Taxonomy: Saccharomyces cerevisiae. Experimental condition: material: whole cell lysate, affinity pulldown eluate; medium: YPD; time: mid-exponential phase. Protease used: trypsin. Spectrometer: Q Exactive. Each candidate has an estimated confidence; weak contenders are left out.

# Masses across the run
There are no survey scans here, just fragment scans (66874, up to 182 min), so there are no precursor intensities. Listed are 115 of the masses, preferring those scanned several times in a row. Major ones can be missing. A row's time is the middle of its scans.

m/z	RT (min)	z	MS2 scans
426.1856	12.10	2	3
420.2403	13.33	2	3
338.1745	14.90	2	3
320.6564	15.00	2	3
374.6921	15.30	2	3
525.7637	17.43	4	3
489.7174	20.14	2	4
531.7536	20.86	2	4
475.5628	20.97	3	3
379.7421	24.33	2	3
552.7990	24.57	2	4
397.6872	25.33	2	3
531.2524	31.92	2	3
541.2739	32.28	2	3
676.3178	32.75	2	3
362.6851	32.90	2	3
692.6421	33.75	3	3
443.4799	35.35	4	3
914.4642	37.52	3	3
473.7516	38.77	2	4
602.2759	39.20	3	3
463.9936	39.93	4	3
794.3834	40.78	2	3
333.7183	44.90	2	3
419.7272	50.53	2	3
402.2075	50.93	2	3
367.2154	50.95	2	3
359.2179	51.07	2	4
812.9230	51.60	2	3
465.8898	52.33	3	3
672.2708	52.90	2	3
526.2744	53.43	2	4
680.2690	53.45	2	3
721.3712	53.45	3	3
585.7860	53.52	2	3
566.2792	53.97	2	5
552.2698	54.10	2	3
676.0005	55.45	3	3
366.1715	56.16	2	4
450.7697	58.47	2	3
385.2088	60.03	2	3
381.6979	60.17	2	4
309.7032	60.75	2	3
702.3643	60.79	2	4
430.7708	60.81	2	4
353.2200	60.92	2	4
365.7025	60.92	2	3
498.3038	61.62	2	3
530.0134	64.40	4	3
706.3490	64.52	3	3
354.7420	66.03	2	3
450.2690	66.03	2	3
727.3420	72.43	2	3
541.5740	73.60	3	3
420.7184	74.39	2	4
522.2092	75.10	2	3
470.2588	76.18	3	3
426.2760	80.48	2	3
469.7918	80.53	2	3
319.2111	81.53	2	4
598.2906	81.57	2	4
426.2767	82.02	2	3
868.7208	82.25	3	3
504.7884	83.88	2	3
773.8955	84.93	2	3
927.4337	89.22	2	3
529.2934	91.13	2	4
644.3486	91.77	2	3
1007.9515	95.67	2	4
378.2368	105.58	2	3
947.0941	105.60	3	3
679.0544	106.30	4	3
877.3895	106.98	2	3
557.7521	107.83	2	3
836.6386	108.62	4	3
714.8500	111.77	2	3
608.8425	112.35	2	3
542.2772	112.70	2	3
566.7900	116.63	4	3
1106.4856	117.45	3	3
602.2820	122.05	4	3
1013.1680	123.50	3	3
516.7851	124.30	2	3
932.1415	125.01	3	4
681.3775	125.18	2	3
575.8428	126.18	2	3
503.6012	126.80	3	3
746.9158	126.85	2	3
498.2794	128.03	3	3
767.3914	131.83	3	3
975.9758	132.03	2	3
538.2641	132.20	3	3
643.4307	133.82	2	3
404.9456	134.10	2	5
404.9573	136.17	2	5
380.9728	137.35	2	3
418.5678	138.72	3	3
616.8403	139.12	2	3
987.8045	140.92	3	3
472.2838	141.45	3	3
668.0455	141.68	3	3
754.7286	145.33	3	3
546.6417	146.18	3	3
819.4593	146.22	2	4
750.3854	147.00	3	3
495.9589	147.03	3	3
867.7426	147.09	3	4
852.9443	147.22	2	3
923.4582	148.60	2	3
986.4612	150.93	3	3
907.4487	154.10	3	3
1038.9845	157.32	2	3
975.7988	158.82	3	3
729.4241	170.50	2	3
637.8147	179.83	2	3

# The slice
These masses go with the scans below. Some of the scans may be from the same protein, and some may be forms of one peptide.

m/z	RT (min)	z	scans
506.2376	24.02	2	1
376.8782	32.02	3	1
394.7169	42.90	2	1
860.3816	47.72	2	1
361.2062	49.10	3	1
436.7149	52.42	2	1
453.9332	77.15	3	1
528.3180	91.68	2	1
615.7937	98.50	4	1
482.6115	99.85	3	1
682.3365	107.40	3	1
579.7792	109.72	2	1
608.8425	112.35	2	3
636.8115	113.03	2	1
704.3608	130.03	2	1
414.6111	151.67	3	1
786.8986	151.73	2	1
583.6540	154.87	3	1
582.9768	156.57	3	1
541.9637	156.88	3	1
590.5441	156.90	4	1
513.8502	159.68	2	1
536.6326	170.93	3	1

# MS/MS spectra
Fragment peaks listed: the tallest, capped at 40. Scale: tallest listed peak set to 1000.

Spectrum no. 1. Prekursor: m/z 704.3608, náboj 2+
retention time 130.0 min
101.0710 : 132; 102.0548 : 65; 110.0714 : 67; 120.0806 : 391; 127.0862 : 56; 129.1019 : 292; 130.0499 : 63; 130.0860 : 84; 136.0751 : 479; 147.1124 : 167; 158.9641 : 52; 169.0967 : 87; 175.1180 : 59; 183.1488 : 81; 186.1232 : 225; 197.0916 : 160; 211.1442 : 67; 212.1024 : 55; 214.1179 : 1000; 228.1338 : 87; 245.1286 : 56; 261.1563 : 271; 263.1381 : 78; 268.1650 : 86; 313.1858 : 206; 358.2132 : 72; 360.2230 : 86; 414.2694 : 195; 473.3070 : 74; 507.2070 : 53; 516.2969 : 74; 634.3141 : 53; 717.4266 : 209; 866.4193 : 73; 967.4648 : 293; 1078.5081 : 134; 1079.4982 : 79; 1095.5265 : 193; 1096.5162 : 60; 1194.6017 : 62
Top candidate: VNVQTC(+45.99)PFLVNK - very high
Annotation: 147.1124 (y1); 261.1563 (y2); 360.2230 (y3); 473.3070 (y4); 717.4266 (y6); 866.4193 (y7); 967.4648 (y8); 1095.5265 (y9); 1194.6017 (y10); 214.1179 (b2); 313.1858 (b3); 129.1019 (y1-18); 130.0860 (y1-17); 1078.5081 (y9-17); 197.0916 (b2-17); 186.1232 (a2); 228.1338 (int(VQ)); 245.1286 (int(PF)); 358.2132 (int(PFL)); 507.2070 (int(C(+45.99)PFL)); 101.0710 (Imm-Q); 120.0806 (Imm-F)

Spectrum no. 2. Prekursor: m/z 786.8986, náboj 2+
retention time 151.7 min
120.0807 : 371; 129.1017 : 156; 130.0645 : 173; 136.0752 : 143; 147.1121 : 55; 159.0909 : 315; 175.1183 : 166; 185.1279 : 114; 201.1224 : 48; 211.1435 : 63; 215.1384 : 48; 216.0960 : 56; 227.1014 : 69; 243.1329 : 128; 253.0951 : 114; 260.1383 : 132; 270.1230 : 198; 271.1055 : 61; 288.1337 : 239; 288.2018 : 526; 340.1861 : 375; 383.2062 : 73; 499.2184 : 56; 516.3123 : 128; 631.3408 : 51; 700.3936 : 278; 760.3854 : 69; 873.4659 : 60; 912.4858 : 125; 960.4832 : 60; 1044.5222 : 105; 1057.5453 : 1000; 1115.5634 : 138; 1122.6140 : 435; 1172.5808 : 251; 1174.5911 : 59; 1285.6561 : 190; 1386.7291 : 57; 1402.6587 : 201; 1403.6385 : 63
Top candidate: WTLDPSLEDLDIR - very high
Annotation: 175.1183 (y1); 288.2018 (y2); 516.3123 (y4); 631.3408 (y5); 760.3854 (y6); 873.4659 (y7); 960.4832 (y8); 1057.5453 (y9); 1172.5808 (y10); 1285.6561 (y11); 1386.7291 (y12); 288.1337 (b2); 270.1230 (b2-18); 383.2062 (b3-18); 260.1383 (a2); 201.1224 (int(SL)); 215.1384 (int(TL)); 243.1329 (int(LE)); 159.0909 (Imm-W)

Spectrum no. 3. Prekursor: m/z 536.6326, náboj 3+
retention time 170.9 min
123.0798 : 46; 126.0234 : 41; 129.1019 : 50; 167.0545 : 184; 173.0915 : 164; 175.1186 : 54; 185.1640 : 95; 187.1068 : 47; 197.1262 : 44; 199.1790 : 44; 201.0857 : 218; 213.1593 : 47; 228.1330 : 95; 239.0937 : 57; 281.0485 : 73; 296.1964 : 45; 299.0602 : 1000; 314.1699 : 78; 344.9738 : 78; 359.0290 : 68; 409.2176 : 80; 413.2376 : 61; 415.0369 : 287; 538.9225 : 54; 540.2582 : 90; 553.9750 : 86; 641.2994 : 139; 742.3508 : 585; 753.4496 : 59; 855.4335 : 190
Top candidate: AEIVLNILTTMFSR - very high
Annotation: 175.1186 (y1); 409.2176 (y3); 540.2582 (y4); 641.2994 (y5); 742.3508 (y6); 855.4335 (y7); 201.0857 (b2); 314.1699 (b3); 413.2376 (b4); 753.4496 (b7); 173.0915 (a2); 185.1640 (int(IV-28)); 213.1593 (int(IV)); 228.1330 (int(LN))

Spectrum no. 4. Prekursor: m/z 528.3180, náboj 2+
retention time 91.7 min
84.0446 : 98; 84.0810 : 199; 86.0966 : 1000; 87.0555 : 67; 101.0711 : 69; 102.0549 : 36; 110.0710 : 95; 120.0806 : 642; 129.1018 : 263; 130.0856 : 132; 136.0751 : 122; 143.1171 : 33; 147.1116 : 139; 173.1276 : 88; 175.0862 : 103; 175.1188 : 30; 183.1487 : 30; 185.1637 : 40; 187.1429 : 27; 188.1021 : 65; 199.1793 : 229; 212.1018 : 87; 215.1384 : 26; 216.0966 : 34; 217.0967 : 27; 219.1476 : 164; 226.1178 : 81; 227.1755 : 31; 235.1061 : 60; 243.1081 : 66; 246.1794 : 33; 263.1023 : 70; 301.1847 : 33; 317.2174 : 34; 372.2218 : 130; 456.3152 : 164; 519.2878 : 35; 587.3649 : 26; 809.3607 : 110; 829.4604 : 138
Top candidate: LLNQMPIVK - very high
Annotation: 147.1116 (y1); 246.1794 (y2); 456.3152 (y4); 587.3649 (y5); 829.4604 (y7); 227.1755 (b2); 129.1018 (y1-18); 130.0856 (y1-17); 199.1793 (a2); 84.0446 (Imm-Q-17); 84.0810 (Imm-K-17); 86.0966 (Imm-L/I); 87.0555 (Imm-N); 101.0711 (Imm-Q)

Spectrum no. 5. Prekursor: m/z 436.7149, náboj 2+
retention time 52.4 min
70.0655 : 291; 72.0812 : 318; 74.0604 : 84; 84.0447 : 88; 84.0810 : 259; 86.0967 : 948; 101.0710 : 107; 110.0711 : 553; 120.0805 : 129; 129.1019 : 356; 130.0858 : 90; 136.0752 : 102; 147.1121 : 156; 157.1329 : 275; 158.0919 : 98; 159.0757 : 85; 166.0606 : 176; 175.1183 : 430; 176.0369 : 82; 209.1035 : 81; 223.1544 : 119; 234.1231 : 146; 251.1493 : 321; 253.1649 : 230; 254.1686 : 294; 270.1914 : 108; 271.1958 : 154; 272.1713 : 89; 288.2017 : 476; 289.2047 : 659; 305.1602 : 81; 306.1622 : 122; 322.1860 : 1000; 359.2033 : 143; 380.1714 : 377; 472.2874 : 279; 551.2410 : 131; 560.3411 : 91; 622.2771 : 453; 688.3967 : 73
Top candidate: LHANLC(+45.99)R - high
Annotation: 175.1183 (y1); 551.2410 (y4); 622.2771 (y5); 380.1714 (y6^2); 251.1493 (b2); 322.1860 (b3); 158.0919 (y1-17); 223.1544 (a2); 209.1035 (int(HA)); 86.0967 (Imm-L/I); 110.0711 (Imm-H)

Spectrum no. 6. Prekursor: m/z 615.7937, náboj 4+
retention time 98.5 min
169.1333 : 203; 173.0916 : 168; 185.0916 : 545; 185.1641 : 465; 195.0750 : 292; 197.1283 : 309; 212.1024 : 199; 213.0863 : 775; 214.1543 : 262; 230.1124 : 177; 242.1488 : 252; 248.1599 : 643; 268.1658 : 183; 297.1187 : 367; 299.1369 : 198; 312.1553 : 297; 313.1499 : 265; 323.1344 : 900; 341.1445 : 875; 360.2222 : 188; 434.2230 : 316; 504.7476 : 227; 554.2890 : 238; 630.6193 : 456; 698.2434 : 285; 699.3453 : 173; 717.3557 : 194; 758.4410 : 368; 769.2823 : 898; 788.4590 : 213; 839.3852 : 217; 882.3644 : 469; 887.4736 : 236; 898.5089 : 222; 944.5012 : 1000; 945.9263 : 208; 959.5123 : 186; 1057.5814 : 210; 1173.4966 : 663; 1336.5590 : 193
Top candidate: ETQIVPDVNKYPGHIAC(+45.99)DGETK - high
Annotation: 248.1599 (y2); 434.2230 (y4); 698.2434 (y6); 769.2823 (y7); 882.3644 (y8); 1173.4966 (y11); 1336.5590 (y12); 839.3852 (y15^2); 630.6193 (y17^3); 213.0863 (b2-18); 341.1445 (b3-18); 169.1333 (int(VP-28)); 197.1283 (int(VP)); 212.1024 (int(TQ-18)); 214.1543 (int(QI-28)); 230.1124 (int(TQ)); 242.1488 (int(QI)); 312.1553 (int(VPD)); 554.2890 (int(PDVNK)); 717.3557 (int(PDVNKY))
Likely interfering peptide: ATIGEGLDINVK [z=2] - 173.0916 (b2); 360.2222 (y3); 758.4410 (y7); 887.4736 (y8); 944.5012 (y9); 1057.5814 (y10)

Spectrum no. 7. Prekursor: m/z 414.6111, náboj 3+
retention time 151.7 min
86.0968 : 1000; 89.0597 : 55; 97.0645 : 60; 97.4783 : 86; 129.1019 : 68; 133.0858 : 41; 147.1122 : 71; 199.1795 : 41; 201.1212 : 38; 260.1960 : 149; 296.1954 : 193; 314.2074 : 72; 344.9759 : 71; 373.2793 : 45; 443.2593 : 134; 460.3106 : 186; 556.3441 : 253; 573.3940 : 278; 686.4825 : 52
Top candidate: SKLNIILSLLK - very high
Annotation: 147.1122 (y1); 260.1960 (y2); 373.2793 (y3); 460.3106 (y4); 573.3940 (y5); 686.4825 (y6); 443.2593 (b4); 556.3441 (b5); 129.1019 (y1-18); 201.1212 (int(LS)); 296.1954 (int(ILS-18)); 314.2074 (int(ILS)); 86.0968 (Imm-L/I)

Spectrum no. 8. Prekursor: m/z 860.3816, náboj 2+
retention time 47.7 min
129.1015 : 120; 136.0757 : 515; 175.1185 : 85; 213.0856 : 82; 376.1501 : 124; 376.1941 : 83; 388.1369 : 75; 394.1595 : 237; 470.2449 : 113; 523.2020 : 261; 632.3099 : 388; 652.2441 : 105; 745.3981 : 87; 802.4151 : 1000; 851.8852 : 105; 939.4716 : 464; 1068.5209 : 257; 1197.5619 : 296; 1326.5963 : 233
Top candidate: (+42.01)-STYEEEHGIQQNSR - very high
Annotation: 175.1185 (y1); 376.1941 (y3); 632.3099 (y5); 745.3981 (y6); 802.4151 (y7); 939.4716 (y8); 470.2449 (y8^2); 1068.5209 (y9); 1197.5619 (y10); 1326.5963 (y11); 394.1595 (b3); 523.2020 (b4); 652.2441 (b5); 213.0856 (b2-18); 376.1501 (b3-18); 388.1369 (int(EEE)); 136.0757 (Imm-Y)

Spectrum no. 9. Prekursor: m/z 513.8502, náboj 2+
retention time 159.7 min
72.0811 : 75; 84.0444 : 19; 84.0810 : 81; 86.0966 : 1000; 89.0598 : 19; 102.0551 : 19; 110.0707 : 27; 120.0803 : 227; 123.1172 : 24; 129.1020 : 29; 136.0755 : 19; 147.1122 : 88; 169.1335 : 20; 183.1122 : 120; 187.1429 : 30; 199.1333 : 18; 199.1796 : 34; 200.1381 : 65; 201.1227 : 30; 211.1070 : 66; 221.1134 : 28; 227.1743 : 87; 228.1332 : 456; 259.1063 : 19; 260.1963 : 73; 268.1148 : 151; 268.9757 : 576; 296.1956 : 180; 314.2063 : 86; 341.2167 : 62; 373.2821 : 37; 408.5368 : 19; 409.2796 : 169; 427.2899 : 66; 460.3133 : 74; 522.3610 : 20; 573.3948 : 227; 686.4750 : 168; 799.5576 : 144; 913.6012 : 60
Against scan 7, this peptide measures about 215.13 Da lighter. The peaks in common include scan 7's y1, y2, y3, y4, y5 and y6. Shifted by that mass: that scan's b4 to 228.1332 (b2 here), b5 to 341.2167 (b3 here).
Top candidate: LNIILSLLK - very high
Annotation: 147.1122 (y1); 260.1963 (y2); 373.2821 (y3); 460.3133 (y4); 573.3948 (y5); 686.4750 (y6); 799.5576 (y7); 913.6012 (y8); 228.1332 (b2); 341.2167 (b3); 129.1020 (y1-18); 211.1070 (b2-17); 200.1381 (a2); 183.1122 (int(LS-18)); 199.1796 (int(II-28)); 201.1227 (int(LS)); 227.1743 (int(II)); 296.1956 (int(ILS-18)); 314.2063 (int(ILS)); 427.2899 (int(IILS)); 84.0810 (Imm-K-17); 86.0966 (Imm-L/I)

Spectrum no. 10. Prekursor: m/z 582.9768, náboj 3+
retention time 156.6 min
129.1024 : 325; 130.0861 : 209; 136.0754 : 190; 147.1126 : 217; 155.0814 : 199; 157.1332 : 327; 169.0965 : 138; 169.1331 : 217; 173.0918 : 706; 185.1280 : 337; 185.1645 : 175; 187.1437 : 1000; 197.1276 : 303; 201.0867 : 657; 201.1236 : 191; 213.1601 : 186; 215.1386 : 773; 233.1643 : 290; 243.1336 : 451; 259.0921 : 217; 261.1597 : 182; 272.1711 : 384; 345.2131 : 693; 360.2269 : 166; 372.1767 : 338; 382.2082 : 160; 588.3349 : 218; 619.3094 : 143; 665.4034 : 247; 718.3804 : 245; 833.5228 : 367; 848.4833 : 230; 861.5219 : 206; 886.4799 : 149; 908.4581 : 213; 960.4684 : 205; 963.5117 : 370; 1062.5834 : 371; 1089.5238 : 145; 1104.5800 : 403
Top candidate: AELEEIVDFLKDPTK - very high
Annotation: 147.1126 (y1); 345.2131 (y3); 588.3349 (y5); 848.4833 (y7); 963.5117 (y8); 1062.5834 (y9); 201.0867 (b2); 129.1024 (y1-18); 130.0861 (y1-17); 173.0918 (a2); 372.1767 (int(ELE))

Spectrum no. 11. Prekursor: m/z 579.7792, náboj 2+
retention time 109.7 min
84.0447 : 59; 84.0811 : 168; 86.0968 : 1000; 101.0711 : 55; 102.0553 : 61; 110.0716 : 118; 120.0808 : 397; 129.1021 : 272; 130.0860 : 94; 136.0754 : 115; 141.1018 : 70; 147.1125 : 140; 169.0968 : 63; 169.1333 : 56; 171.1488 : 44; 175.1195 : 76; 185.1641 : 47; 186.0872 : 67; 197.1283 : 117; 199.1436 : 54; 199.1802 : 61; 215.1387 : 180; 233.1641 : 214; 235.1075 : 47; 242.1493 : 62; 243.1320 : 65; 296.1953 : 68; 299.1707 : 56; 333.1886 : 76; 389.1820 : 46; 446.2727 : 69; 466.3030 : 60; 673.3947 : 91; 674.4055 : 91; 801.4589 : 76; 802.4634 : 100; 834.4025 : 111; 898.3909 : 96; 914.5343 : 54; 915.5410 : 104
Top candidate: LFNDM(+15.99)DFLK - high
Annotation: 147.1125 (y1); 898.3909 (y7); 129.1021 (y1-18); 130.0860 (y1-17); 834.4025 (y7-64); 233.1641 (a2); 84.0811 (Imm-K-17); 86.0968 (Imm-L/I); 120.0808 (Imm-F)

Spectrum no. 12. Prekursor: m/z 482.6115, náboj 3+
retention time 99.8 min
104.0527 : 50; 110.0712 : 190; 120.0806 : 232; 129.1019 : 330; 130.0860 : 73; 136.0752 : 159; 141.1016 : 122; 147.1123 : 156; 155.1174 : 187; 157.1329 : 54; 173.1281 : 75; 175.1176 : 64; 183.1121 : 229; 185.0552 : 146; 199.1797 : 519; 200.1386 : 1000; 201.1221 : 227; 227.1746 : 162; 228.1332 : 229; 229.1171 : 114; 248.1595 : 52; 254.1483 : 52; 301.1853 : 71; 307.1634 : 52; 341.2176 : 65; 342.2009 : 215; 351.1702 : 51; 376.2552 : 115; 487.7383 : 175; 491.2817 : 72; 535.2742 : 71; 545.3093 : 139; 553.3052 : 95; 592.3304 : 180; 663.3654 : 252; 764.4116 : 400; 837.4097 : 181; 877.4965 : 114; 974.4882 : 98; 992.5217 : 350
Top candidate: NILIDITATDKTK - very high
Annotation: 147.1123 (y1); 248.1595 (y2); 376.2552 (y3); 491.2817 (y4); 592.3304 (y5); 663.3654 (y6); 764.4116 (y7); 877.4965 (y8); 992.5217 (y9); 553.3052 (y10^2); 228.1332 (b2); 341.2176 (b3); 129.1019 (y1-18); 130.0860 (y1-17); 200.1386 (a2); 199.1797 (int(IL-28)); 201.1221 (int(ID-28)); 227.1746 (int(IL)); 229.1171 (int(ID)); 342.2009 (int(LID))

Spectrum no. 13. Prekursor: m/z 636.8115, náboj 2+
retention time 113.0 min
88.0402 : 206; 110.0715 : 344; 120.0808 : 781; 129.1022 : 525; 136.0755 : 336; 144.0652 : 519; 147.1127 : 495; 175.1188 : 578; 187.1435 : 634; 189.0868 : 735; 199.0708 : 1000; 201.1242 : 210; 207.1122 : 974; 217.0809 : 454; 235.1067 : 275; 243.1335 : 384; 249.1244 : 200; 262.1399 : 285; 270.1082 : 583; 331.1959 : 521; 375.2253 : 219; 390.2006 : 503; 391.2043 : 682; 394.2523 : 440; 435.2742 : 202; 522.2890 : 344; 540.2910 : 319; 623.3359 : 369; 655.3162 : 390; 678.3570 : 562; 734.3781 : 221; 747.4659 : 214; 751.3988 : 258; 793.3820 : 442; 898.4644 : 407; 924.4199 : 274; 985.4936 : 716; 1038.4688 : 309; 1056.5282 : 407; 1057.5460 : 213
Top candidate: DTASFQTFLDK - very high
Annotation: 147.1127 (y1); 262.1399 (y2); 375.2253 (y3); 522.2890 (y4); 623.3359 (y5); 751.3988 (y6); 898.4644 (y7); 985.4936 (y8); 1056.5282 (y9); 217.0809 (b2); 129.1022 (y1-18); 734.3781 (y6-17); 199.0708 (b2-18); 270.1082 (b3-18); 88.0402 (a1); 189.0868 (a2); 207.1122 (int(SF-28)); 235.1067 (int(SF)); 249.1244 (int(TF)); 120.0808 (Imm-F)

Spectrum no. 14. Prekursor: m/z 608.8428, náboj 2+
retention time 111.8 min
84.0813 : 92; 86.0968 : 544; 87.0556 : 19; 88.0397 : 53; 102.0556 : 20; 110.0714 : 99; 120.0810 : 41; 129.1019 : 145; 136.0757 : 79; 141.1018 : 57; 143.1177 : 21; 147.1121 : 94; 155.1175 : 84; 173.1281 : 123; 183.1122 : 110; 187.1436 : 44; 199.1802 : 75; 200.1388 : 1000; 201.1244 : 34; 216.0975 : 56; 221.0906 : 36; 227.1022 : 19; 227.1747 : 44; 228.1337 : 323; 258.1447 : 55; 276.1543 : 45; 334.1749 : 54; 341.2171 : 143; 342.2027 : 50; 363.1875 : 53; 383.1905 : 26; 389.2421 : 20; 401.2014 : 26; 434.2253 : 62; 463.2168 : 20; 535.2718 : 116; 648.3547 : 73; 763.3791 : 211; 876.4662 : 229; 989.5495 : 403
Relative to scan 12, this peptide measures about 229.14 Da lighter. Recurring here: scan 12's b2, b3 and y1. Moved by the same mass: that scan's y5 to 363.1875 (y3 here), y6 to 434.2253 (y4 here), y7 to 535.2718 (y5 here), y8 to 648.3547 (y6 here), y9 to 763.3791 (y7 here).
Top candidate: NILIDITATDK - very high
Annotation: 147.1121 (y1); 363.1875 (y3); 434.2253 (y4); 535.2718 (y5); 648.3547 (y6); 763.3791 (y7); 876.4662 (y8); 989.5495 (y9); 228.1337 (b2); 341.2171 (b3); 129.1019 (y1-18); 87.0556 (a1); 200.1388 (a2); 199.1802 (int(IL-28)); 227.1747 (int(IL)); 342.2027 (int(LID)); 401.2014 (int(DITA)); 84.0813 (Imm-K-17); 86.0968 (Imm-L/I); 88.0397 (Imm-D)

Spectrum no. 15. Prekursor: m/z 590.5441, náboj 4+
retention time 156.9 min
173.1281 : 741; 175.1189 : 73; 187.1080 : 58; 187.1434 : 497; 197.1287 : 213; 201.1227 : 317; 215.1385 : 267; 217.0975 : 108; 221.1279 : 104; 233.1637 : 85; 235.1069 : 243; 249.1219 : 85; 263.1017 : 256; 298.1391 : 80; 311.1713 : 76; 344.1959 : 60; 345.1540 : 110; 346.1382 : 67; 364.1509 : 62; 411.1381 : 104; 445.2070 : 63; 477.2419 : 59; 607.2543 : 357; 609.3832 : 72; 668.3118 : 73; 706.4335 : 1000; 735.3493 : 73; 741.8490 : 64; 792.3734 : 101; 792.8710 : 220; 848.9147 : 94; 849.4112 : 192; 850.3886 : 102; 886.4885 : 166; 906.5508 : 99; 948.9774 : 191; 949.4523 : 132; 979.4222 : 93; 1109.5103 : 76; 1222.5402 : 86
Top candidate: FDTVSILTFLDKEDKPVC(+45.99)DK - very high
Annotation: 411.1381 (y3); 607.2543 (y5); 735.3493 (y6); 850.3886 (y7); 979.4222 (y8); 1222.5402 (y10); 668.3118 (y11^2); 741.8490 (y12^2); 792.3734 (y13^2); 848.9147 (y14^2); 948.9774 (y16^2); 263.1017 (b2); 364.1509 (b3); 346.1382 (b3-18); 445.2070 (b4-18); 235.1069 (a2)

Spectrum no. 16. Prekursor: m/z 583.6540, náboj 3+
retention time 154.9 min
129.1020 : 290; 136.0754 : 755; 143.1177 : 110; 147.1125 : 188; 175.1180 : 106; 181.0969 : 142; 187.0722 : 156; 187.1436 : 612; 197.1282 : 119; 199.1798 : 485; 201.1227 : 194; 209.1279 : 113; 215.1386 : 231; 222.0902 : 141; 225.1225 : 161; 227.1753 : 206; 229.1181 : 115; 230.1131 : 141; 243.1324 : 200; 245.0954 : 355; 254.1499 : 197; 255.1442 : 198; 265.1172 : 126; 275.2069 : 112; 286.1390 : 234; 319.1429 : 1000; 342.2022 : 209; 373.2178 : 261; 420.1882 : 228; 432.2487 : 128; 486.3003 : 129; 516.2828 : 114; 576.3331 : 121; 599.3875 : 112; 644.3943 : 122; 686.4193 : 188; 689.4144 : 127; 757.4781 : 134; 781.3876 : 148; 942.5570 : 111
Top candidate: ELTNLYSELSLIPTR - high
Annotation: 175.1180 (y1); 373.2178 (y3); 486.3003 (y4); 599.3875 (y5); 686.4193 (y6); 243.1324 (b2); 225.1225 (b2-18); 215.1386 (a2); 136.0754 (Imm-Y)

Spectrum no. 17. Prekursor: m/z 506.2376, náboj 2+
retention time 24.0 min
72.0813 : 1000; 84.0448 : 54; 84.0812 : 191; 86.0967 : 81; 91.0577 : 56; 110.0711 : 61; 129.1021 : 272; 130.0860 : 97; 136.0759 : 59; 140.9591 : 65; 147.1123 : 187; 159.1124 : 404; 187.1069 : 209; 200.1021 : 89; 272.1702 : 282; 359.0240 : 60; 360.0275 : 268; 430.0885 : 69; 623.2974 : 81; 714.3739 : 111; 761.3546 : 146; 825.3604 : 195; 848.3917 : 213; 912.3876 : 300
Top candidate: VSSDM(+15.99)TEVK - very high
Annotation: 147.1123 (y1); 623.2974 (y5); 825.3604 (y7); 912.3876 (y8); 187.1069 (b2); 129.1021 (y1-18); 130.0860 (y1-17); 848.3917 (y8-64); 159.1124 (a2); 72.0813 (Imm-V); 84.0448 (Imm-E-18); 84.0812 (Imm-K-17)

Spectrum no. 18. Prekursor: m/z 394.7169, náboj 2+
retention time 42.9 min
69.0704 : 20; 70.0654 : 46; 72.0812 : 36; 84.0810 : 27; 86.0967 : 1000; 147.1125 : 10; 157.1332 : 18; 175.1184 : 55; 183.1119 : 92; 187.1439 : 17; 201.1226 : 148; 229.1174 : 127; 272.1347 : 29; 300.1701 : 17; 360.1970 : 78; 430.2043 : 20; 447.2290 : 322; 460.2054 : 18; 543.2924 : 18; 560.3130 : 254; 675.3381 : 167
Top candidate: LDISANR - very high
Annotation: 175.1184 (y1); 360.1970 (y3); 447.2290 (y4); 560.3130 (y5); 675.3381 (y6); 229.1174 (b2); 272.1347 (y2-17); 430.2043 (y4-17); 201.1226 (a2); 86.0967 (Imm-L/I)

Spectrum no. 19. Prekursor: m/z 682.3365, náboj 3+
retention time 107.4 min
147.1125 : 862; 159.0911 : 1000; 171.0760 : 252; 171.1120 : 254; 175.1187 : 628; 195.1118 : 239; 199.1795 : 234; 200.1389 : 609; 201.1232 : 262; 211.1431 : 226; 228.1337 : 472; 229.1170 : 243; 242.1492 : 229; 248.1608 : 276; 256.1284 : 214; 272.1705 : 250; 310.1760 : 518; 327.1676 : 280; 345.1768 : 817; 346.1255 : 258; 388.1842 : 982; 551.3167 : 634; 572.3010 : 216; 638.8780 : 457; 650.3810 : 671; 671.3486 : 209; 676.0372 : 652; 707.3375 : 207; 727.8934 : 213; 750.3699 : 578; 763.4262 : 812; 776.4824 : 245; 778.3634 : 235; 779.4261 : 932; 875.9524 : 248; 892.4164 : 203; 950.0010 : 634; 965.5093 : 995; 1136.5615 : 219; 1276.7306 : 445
Top candidate: KQAESYANSTWEVLQYK - very high
Annotation: 147.1125 (y1); 310.1760 (y2); 551.3167 (y4); 650.3810 (y5); 779.4261 (y6); 965.5093 (y7); 707.3375 (b6); 778.3634 (b7); 892.4164 (b8); 1136.5615 (y9-17); 159.0911 (Imm-W)

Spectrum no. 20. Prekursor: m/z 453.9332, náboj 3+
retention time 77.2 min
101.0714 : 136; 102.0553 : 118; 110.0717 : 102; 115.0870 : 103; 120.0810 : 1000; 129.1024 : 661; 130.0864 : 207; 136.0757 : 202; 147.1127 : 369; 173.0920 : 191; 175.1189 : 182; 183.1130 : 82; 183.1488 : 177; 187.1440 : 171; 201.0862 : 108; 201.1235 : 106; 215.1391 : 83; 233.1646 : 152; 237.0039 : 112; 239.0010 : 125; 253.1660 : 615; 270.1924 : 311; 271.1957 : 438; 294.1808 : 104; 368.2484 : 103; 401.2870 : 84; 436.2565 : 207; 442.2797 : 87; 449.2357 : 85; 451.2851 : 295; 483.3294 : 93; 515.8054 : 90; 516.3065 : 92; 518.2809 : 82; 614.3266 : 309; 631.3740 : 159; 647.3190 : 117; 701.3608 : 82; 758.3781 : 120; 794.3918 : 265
Top candidate: KQLLISDLSSQK - high
Annotation: 147.1127 (y1); 449.2357 (y4); 483.3294 (b4); 129.1024 (y1-18); 130.0864 (y1-17); 173.0920 (y3-17^2); 120.0810 (b2-18^2); 233.1646 (b4-18^2); 101.0714 (Imm-Q)

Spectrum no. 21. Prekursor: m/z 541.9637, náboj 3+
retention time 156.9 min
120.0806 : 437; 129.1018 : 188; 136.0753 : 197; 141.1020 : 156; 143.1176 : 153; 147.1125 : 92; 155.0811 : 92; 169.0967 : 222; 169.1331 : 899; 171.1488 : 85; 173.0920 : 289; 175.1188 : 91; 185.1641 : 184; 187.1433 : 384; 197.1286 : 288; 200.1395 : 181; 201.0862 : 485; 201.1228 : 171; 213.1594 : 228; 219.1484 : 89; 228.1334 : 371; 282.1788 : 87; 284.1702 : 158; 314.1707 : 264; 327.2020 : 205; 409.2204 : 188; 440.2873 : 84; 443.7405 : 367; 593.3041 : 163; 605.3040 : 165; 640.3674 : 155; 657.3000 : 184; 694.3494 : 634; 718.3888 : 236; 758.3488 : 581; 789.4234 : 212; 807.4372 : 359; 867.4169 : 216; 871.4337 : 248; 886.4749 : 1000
Against scan 3, this peptide measures about 15.99 Da heavier. Recurring here: scan 3's b2, b3, y1 and y3. Shifted by that mass: that scan's y5 to 657.3000, y6 to 758.3488, y7 to 871.4337.
Top candidate: AEIVLNILTTM(+15.99)FSR - very high
Annotation: 175.1188 (y1); 409.2204 (y3); 657.3000 (y5); 758.3488 (y6); 871.4337 (y7); 201.0862 (b2); 314.1707 (b3); 640.3674 (b6); 593.3041 (y5-64); 694.3494 (y6-64); 807.4372 (y7-64); 173.0920 (a2); 327.2020 (int(VLN)); 440.2873 (int(IVLN)); 120.0806 (Imm-F)

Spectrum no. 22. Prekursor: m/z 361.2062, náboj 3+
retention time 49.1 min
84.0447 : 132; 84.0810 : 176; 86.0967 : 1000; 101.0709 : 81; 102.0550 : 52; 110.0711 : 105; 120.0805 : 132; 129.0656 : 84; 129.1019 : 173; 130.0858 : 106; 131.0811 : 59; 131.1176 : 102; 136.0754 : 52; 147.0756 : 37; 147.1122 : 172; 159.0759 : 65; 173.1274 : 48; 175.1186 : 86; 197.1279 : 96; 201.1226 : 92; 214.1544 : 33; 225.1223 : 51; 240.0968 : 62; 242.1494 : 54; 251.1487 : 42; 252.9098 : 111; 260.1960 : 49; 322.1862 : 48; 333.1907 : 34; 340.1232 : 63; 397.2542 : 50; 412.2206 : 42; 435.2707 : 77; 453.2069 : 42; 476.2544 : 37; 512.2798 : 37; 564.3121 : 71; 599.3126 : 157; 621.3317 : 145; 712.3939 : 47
Top candidate: LQQISDHLK - very high
Annotation: 147.1122 (y1); 260.1960 (y2); 397.2542 (y3); 512.2798 (y4); 599.3126 (y5); 712.3939 (y6); 242.1494 (b2); 129.1019 (y1-18); 130.0858 (y1-17); 412.2206 (y7-17^2); 225.1223 (b2-17); 214.1544 (a2); 173.1274 (int(IS-28)); 201.1226 (int(IS)); 251.1487 (int(HL)); 340.1232 (int(SDH)); 453.2069 (int(ISDH)); 84.0447 (Imm-Q-17); 84.0810 (Imm-K-17); 86.0967 (Imm-L/I); 101.0709 (Imm-Q); 110.0711 (Imm-H)

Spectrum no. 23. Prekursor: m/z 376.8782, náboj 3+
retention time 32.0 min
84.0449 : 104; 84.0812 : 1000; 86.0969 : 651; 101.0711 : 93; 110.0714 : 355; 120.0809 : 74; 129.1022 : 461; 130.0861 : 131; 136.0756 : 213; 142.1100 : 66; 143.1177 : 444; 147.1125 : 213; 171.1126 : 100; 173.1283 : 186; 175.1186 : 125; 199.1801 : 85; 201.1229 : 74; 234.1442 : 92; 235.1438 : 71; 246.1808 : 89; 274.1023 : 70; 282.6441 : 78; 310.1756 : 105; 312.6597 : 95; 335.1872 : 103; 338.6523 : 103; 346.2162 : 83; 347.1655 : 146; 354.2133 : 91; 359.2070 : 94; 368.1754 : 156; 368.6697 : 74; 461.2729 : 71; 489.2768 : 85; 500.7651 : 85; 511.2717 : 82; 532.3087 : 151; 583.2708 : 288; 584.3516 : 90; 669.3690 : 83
Top candidate: KMSLHAVQSK - very high
Annotation: 147.1125 (y1); 234.1442 (y2); 461.2729 (y4); 532.3087 (y5); 669.3690 (y6); 335.1872 (y6^2); 500.7651 (y9^2); 129.1022 (y1-18); 130.0861 (y1-17); 84.0449 (Imm-Q-17); 84.0812 (Imm-K-17); 86.0969 (Imm-L/I); 101.0711 (Imm-Q); 110.0714 (Imm-H)

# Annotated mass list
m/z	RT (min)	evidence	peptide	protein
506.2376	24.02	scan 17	VSSDM(+15.99)TEVK	UTP10
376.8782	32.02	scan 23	KMSLHAVQSK	FRS1
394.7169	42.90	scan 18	LDISANR	FRS1
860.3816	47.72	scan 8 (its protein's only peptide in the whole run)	(+42.01)-STYEEEHGIQQNSR	YBR062C (rests on one peptide)
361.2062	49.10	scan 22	LQQISDHLK	PLP1
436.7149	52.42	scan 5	LHANLC(+45.99)R	FRS1
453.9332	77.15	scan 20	KQLLISDLSSQK	TGL5
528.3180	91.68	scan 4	LLNQMPIVK	POL2
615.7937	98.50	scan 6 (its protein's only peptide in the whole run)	ETQIVPDVNKYPGHIAC(+45.99)DGETK	YKL069W (rests on one peptide)
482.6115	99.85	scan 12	NILIDITATDKTK	FRS1
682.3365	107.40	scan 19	KQAESYANSTWEVLQYK	POL2
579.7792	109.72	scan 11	LFNDM(+15.99)DFLK	UTP10
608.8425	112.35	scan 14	NILIDITATDK	FRS1
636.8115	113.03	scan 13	DTASFQTFLDK	UTP10
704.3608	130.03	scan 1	VNVQTC(+45.99)PFLVNK	PLP1
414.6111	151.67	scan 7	SKLNIILSLLK	UTP10
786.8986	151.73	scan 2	WTLDPSLEDLDIR	POL2
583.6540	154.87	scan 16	ELTNLYSELSLIPTR	GDE1
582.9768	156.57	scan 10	AELEEIVDFLKDPTK	YME1
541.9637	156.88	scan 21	AEIVLNILTTM(+15.99)FSR	FRS1
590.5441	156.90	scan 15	FDTVSILTFLDKEDKPVC(+45.99)DK	UTP10
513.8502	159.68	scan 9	LNIILSLLK	UTP10
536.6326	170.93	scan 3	AEIVLNILTTMFSR	FRS1

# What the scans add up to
- Scans 1 and 22: 2 peptides of Phosducin-like protein 1 (PLP1, Q04004). These scans cover residues 62-70 and 137-148 of its 230 residues.
- Scans 2, 4 and 19: 3 peptides of DNA polymerase epsilon catalytic subunit A (POL2, P21951). These scans cover residues 1126-1138, 1312-1328 and 1606-1614 of its 2222 residues.
- Scans 3, 5, 12, 14, 18, 21 and 23: 6 peptides of Phenylalanine--tRNA ligase beta subunit (FRS1, P15624). These scans cover residues 54-60, 132-138, 239-265 and 323-332 of its 595 residues.
- Scans 7, 9, 11, 13, 15 and 17: 6 peptides of U3 small nucleolar RNA-associated protein 10 (UTP10, P42945). These scans cover residues 182-190, 327-346, 361-371, 461-471 and 1340-1348 of its 1769 residues.